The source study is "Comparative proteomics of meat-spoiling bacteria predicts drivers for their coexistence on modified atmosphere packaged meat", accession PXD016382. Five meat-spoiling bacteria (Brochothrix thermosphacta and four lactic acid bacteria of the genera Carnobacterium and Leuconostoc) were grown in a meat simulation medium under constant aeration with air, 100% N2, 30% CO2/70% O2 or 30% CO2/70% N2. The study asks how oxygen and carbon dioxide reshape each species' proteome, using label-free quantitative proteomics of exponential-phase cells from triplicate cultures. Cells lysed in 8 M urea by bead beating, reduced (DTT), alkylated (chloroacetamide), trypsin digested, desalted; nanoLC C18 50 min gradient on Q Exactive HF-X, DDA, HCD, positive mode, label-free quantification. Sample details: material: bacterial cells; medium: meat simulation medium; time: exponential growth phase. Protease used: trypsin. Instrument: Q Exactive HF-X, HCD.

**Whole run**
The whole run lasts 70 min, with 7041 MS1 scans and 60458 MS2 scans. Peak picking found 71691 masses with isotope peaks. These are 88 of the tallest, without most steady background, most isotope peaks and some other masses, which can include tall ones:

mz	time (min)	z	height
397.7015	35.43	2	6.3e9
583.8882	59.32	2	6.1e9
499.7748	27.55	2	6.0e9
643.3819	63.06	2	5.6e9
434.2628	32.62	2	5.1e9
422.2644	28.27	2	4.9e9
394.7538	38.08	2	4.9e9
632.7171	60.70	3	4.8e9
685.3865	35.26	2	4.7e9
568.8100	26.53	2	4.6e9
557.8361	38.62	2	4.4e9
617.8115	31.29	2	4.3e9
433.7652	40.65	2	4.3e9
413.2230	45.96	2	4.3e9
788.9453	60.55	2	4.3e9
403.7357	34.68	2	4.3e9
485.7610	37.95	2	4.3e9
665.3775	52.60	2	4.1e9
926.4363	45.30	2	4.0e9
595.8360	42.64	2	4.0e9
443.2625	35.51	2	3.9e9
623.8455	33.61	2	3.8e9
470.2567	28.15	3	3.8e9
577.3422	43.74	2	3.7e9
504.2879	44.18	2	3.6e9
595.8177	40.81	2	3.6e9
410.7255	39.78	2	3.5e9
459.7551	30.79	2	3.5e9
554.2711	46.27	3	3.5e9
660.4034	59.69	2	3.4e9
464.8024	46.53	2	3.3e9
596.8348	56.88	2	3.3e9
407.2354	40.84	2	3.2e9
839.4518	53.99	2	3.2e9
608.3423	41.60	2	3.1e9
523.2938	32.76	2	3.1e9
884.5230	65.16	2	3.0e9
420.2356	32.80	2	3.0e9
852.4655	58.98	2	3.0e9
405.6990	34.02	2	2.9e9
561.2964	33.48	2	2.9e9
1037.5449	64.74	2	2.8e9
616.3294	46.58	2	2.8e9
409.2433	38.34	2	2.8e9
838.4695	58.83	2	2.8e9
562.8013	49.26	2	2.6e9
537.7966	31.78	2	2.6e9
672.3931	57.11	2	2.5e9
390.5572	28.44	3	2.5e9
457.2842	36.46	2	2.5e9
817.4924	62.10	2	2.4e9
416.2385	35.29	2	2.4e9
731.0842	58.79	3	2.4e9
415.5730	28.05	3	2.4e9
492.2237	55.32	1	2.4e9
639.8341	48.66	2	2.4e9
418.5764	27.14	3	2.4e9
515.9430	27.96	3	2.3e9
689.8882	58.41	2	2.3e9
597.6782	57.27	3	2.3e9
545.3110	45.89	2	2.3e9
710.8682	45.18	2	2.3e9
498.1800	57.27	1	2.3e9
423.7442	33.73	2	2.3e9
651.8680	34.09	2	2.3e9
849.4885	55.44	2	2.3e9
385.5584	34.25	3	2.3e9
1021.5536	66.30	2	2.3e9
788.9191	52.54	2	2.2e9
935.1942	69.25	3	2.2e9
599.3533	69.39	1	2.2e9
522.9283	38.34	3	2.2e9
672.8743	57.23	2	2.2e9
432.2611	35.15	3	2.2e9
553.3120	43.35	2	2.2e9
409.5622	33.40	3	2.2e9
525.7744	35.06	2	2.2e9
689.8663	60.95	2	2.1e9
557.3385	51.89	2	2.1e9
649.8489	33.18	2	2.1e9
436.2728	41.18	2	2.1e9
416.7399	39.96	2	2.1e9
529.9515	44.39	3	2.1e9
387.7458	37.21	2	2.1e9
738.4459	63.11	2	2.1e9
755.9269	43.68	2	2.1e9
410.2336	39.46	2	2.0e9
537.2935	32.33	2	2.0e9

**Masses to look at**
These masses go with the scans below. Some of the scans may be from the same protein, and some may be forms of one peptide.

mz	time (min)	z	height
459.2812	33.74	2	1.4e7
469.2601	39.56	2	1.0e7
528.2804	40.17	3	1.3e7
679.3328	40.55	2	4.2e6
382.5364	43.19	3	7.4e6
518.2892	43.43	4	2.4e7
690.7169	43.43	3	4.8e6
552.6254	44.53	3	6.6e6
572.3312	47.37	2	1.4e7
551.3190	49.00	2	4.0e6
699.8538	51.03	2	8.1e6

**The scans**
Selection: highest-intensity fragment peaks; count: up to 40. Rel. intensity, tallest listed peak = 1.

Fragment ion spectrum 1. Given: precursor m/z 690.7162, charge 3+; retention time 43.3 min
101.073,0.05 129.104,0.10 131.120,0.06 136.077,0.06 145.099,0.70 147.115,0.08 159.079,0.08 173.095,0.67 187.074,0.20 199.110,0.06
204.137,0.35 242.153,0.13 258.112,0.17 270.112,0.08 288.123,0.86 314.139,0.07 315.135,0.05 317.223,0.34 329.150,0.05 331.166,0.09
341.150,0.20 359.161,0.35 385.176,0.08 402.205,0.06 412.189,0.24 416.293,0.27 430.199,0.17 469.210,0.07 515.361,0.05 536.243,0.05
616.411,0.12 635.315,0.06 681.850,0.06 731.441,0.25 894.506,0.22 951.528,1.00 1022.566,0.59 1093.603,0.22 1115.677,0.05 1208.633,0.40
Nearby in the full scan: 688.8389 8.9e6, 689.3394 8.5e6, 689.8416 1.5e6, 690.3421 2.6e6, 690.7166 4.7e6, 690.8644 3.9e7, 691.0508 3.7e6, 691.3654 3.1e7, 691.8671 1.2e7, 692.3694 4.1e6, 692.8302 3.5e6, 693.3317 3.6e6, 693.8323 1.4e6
Potential peptides:
#1 IQFYTSTNPGEPLKPLHK, possible, 60%
#2 anything else, possible, 40%
From: DNA repair protein RecN (recN, A0A2X0RGG1), if the peptide is right
Annotated peaks:
136.077 imm(Y)
147.115 y1
242.153 b2
635.315 b5-H2O
1115.677 y10

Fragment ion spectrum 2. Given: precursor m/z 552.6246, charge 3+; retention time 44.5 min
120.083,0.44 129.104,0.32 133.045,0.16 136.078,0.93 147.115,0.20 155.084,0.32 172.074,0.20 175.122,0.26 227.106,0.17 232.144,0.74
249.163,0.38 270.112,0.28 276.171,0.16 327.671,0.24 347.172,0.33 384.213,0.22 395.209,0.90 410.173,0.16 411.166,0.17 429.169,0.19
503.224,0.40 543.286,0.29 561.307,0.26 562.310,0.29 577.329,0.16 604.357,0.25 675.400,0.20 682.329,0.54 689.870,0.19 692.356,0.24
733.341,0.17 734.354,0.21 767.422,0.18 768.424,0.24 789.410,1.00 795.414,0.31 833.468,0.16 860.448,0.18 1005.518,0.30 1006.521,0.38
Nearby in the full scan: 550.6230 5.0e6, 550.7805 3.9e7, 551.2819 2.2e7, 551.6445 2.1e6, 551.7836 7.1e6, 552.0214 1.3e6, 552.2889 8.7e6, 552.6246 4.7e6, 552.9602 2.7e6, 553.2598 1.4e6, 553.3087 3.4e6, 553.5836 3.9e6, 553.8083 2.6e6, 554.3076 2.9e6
Potential peptides:
#1 AGKDYFLAPDDTITK selected as M+1, probable, 90%
From: endopeptidase La (BTBSAS_30090, A0A1D2LHV6)
Annotated peaks:
120.083 imm(F)
129.104 y1-H2O
136.078 imm(Y)
147.115 y1
395.209 y7 2+
429.169 int. PDDT
577.329 y5
682.329 b6
692.356 y6
767.422 a7
768.424 a7 13C
789.410 y7
795.414 b7
860.448 y8

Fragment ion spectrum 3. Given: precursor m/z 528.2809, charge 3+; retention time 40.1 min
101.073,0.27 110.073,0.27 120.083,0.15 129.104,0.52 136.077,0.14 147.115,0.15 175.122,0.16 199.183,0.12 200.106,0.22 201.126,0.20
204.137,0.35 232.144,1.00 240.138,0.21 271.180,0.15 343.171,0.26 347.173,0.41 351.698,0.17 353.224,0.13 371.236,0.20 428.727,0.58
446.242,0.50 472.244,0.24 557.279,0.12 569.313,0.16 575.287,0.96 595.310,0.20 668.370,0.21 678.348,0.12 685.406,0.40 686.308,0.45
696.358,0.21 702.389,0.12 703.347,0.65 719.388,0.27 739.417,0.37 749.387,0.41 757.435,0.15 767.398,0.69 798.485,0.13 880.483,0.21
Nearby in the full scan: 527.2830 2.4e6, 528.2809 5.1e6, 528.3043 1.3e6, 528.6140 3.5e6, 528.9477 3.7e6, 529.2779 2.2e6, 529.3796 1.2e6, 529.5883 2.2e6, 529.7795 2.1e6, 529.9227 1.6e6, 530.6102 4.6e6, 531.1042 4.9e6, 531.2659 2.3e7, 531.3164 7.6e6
Potential peptides:
#1 VMNHLTAIQEVDGR, confident, 99%
From: DNA repair protein RecN (recN, A0A2X0RGG1)
Annotated peaks:
101.073 imm(Q)
110.073 imm(H)
175.122 y1
232.144 y2
343.171 y6-H2O 2+
347.173 y3
446.242 y4
557.279 y5-H2O
575.287 y5
595.310 b5
678.348 b6-H2O
696.358 b6
703.347 y6
749.387 b7-H2O
767.398 b7
880.483 b8

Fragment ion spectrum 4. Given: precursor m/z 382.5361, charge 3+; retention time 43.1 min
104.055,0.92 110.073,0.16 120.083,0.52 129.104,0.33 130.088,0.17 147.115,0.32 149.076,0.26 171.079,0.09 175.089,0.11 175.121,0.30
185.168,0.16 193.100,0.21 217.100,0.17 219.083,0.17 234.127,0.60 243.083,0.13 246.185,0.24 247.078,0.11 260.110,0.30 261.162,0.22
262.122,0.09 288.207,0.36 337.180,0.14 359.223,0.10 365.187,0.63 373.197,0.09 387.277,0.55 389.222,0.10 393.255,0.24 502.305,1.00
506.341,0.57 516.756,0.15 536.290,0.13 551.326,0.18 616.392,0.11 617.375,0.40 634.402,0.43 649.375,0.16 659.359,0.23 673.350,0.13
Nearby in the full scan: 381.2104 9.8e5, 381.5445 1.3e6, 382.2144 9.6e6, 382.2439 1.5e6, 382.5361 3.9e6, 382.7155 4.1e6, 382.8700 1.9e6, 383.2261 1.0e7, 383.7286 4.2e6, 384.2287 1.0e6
Potential peptides:
#1 IDMLHFQNK, confident, 99%
From: DNA repair protein RecN (recN, A0A2X0RGG1)
Annotated peaks:
104.055 imm(M)
110.073 imm(H)
120.083 imm(F)
129.104 y1-H2O
130.088 y1-NH3
147.115 y1
261.162 y2
337.180 y5 2+
389.222 y3
516.756 y8 2+
536.290 y4
673.350 y5

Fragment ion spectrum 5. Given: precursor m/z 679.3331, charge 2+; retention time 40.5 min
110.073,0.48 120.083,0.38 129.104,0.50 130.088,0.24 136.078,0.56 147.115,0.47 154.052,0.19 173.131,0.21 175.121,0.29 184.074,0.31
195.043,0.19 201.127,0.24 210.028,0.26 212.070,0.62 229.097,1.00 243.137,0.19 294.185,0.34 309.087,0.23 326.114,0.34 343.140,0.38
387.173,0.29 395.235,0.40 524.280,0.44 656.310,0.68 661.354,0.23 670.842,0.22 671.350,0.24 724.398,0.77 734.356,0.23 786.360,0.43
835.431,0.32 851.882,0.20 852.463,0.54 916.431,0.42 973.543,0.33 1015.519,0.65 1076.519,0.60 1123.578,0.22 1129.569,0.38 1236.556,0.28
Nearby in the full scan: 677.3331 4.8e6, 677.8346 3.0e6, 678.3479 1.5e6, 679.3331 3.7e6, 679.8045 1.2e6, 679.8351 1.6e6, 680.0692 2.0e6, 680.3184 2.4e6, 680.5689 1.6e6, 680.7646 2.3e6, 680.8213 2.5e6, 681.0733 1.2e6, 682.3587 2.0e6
Potential peptides:
#1 NNNYQSIETFK, confident, 99%
From: Ribonuclease G (BTBSAS_190012, A0A1D2LAE1)
Annotated peaks:
120.083 imm(F)
129.104 y1-H2O
130.088 y1-NH3
136.078 imm(Y)
147.115 y1
173.131 int. SI-CO
201.127 int. SI
212.070 b2-NH3
229.097 b2
243.137 int. IE
294.185 y2
326.114 b3-NH3
343.140 b3
395.235 y3
524.280 y4
724.398 y6
835.431 y7-NH3
852.463 y7
1015.519 y8
1129.569 y9

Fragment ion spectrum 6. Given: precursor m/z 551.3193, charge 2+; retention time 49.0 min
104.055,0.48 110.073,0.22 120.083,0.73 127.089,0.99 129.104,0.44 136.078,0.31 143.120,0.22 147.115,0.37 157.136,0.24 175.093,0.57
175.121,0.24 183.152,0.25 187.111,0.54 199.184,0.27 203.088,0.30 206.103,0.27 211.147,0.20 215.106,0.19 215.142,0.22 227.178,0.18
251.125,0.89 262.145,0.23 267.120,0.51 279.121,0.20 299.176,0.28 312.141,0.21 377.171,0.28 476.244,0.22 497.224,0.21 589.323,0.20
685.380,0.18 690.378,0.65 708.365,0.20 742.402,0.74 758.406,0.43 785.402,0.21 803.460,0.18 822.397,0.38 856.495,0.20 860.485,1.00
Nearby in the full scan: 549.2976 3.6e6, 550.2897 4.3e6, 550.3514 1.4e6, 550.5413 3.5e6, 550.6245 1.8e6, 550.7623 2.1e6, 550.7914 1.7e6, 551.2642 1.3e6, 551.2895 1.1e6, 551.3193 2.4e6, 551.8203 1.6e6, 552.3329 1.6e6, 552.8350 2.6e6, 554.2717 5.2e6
Potential peptides:
#1 AGIGITLVDDK, confident, 99%
From: endopeptidase La (BTBSAS_30090, A0A1D2LHV6)
Annotated peaks:
129.104 y1-H2O
147.115 y1
262.145 y2
299.176 b4
377.171 y3
476.244 y4
589.323 y5
690.378 y6
803.460 y7
860.485 y8

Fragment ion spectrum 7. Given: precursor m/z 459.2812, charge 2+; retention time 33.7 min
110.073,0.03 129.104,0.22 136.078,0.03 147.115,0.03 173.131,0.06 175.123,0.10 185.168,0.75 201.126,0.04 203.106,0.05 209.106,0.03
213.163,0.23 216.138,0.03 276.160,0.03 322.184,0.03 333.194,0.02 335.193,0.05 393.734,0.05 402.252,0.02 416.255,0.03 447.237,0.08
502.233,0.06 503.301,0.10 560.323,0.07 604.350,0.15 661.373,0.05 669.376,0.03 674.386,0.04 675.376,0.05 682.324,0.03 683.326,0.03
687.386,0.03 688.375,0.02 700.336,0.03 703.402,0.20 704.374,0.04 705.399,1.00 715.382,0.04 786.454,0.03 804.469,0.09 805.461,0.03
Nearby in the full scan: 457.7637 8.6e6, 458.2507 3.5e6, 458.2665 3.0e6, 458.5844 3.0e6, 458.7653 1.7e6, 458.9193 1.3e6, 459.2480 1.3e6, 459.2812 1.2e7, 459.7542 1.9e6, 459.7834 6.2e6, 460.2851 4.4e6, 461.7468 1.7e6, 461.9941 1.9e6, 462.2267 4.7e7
Potential peptides:
#1 LVTTTNLR, confident, 99%
From: DNA repair protein RecN (recN, A0A2X0RGG1)
Annotated peaks:
173.131 int. VT-CO
175.123 y1
185.168 a2
201.126 int. VT
203.106 int. TT
213.163 b2
393.734 y7-H2O 2+
402.252 y3
503.301 y4
604.350 y5
687.386 y6-H2O
688.375 y6-NH3
705.399 y6
786.454 y7-H2O
804.469 y7
Another precursor seems to contribute: ERTDPTLLNASR [z=3] - y3 333.194, y4 447.237, b4 502.233, y5 560.323, b6 700.336

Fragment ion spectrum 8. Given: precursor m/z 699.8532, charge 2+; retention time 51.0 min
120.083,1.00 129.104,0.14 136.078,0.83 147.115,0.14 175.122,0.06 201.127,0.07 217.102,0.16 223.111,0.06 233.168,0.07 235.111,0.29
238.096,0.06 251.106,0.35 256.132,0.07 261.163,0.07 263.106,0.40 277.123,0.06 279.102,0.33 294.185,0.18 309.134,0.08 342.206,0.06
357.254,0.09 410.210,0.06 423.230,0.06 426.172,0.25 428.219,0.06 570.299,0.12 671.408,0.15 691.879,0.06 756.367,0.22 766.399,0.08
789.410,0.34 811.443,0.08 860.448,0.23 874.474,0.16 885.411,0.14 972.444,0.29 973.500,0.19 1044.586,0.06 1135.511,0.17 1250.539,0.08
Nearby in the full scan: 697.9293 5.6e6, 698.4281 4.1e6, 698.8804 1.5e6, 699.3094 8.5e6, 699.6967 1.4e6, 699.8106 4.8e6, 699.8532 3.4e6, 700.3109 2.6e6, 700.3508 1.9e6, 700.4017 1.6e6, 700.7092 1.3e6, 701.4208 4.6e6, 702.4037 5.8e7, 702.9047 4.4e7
Potential peptides:
#1 DYFLAPDDTITK, probable, 90%
From: endopeptidase La (BTBSAS_30090, A0A1D2LHV6)
Annotated peaks:
120.083 imm(F)
129.104 y1-H2O
136.078 imm(Y)
147.115 y1
233.168 int. FL-CO
251.106 a2
261.163 int. FL
279.102 b2
426.172 b3
789.410 y7
860.448 y8
Another precursor seems to contribute: FDYSEGEFEFK [z=2] - b2 263.106, y2 294.185, y3 423.230, y4 570.299, y6 756.367, y7 885.411, y8 972.444, y9 1135.511, y10 1250.539

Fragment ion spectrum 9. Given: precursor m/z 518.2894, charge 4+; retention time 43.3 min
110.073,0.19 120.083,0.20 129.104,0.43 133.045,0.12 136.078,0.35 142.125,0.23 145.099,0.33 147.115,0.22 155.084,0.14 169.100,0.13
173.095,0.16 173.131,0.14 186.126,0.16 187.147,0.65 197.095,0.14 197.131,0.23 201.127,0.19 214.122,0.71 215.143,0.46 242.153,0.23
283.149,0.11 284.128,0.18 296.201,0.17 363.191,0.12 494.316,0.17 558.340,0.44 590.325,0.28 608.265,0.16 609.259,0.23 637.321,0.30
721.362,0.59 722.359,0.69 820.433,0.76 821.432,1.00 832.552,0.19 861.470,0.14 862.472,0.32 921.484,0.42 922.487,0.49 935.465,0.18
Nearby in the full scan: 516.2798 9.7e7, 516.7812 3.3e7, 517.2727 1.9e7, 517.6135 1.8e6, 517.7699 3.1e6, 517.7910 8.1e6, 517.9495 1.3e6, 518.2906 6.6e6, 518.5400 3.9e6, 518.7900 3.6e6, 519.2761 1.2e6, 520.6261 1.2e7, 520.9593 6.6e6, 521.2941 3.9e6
Potential peptides:
#1 IQFYTSTNPGEPLKPLHK, probable, 90%
From: DNA repair protein RecN (recN, A0A2X0RGG1)
Annotated peaks:
110.073 imm(H)
120.083 imm(F)
129.104 y1-H2O
136.078 imm(Y)
147.115 y1
242.153 b2
284.128 int. PGE
494.316 y4
558.340 y10 2+
722.359 b6-H2O
832.552 y7

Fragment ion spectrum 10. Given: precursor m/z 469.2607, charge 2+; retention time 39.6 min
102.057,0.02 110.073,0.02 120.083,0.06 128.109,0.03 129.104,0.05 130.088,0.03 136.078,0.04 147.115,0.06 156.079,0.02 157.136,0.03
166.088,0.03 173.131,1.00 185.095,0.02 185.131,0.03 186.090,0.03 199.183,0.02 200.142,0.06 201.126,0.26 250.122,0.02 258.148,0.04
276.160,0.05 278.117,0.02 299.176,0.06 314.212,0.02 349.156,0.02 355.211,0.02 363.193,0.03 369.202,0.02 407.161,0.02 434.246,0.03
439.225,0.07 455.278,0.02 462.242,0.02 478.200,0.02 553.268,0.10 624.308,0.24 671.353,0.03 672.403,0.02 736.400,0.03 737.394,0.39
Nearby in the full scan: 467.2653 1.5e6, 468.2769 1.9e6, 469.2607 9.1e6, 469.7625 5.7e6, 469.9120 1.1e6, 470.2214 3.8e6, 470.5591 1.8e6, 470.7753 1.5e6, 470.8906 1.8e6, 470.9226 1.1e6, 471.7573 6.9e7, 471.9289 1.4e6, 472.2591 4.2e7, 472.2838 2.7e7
Potential peptides:
#1 SLLANYEK, confident, 99%
From: DNA repair protein RecN (recN, A0A2X0RGG1)
Annotated peaks:
102.057 imm(E)
129.104 y1-H2O
130.088 y1-NH3
136.078 imm(Y)
147.115 y1
157.136 int. LA-CO
173.131 a2
185.131 int. LA
186.090 int. AN
201.126 b2
250.122 int. NY-CO
258.148 y2-H2O
276.160 y2
278.117 int. NY
299.176 int. LAN
314.212 b3
349.156 int. ANY
369.202 y6 2+
407.161 int. NYE
439.225 y3
462.242 int. LANY
478.200 int. ANYE
553.268 y4
624.308 y5
737.394 y6

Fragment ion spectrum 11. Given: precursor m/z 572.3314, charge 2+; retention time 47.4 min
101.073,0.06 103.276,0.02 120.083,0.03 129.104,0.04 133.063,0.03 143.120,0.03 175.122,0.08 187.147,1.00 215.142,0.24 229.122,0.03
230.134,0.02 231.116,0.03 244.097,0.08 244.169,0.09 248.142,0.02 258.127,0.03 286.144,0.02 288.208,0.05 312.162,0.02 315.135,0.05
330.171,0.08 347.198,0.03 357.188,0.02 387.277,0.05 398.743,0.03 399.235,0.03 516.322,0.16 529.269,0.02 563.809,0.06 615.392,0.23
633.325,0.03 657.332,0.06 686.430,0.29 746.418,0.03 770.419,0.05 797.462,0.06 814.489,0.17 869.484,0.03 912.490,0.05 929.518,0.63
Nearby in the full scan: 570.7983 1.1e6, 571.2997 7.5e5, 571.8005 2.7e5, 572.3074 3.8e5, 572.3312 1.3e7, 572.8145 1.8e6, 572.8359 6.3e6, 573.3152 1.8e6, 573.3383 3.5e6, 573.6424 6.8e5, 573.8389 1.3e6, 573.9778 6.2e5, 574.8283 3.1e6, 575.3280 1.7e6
Potential peptides:
#1 TLDQAVEVLR, confident, 99%
From: endopeptidase La (BTBSAS_30090, A0A1D2LHV6)
Annotated peaks:
101.073 imm(Q)
175.122 y1
187.147 a2
215.142 b2
229.122 int. LD
244.097 int. DQ
288.208 y2
312.162 b3-H2O
315.135 int. DQA
330.171 b3
387.277 y3
398.743 y7-H2O 2+
399.235 y7-NH3 2+
516.322 y4
529.269 b5
615.392 y5
686.430 y6
797.462 y7-NH3
814.489 y7
912.490 y8-NH3
929.518 y8

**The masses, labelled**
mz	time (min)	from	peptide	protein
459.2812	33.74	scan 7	LVTTTNLR	recN
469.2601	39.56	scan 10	SLLANYEK	recN
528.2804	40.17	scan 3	VMNHLTAIQEVDGR	recN
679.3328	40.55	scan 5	NNNYQSIETFK	Ribonuclease G (A0A1D2LAE1)
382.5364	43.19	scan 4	IDMLHFQNK	recN
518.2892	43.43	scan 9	IQFYTSTNPGEPLKPLHK	recN
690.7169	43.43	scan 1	IQFYTSTNPGEPLKPLHK (uncertain)	recN, if the peptide is right
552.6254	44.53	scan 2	AGKDYFLAPDDTITK selected as M+1	endopeptidase La (A0A1D2LHV6)
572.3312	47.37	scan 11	TLDQAVEVLR	endopeptidase La (A0A1D2LHV6)
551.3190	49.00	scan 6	AGIGITLVDDK	endopeptidase La (A0A1D2LHV6)
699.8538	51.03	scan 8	DYFLAPDDTITK	endopeptidase La (A0A1D2LHV6)

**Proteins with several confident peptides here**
- Scans 2, 6, 8 and 11: 4 peptides of endopeptidase La (BTBSAS_30090, A0A1D2LHV6). These scans cover residues 207-217, 288-302 and 336-345 of its 352 residues.
- Scans 3, 4, 7, 9 and 10: 5 peptides of DNA repair protein RecN (recN, A0A2X0RGG1). These scans cover residues 112-119, 190-198, 218-225, 250-263 and 411-428 of its 560 residues. Scan 1 may belong here too.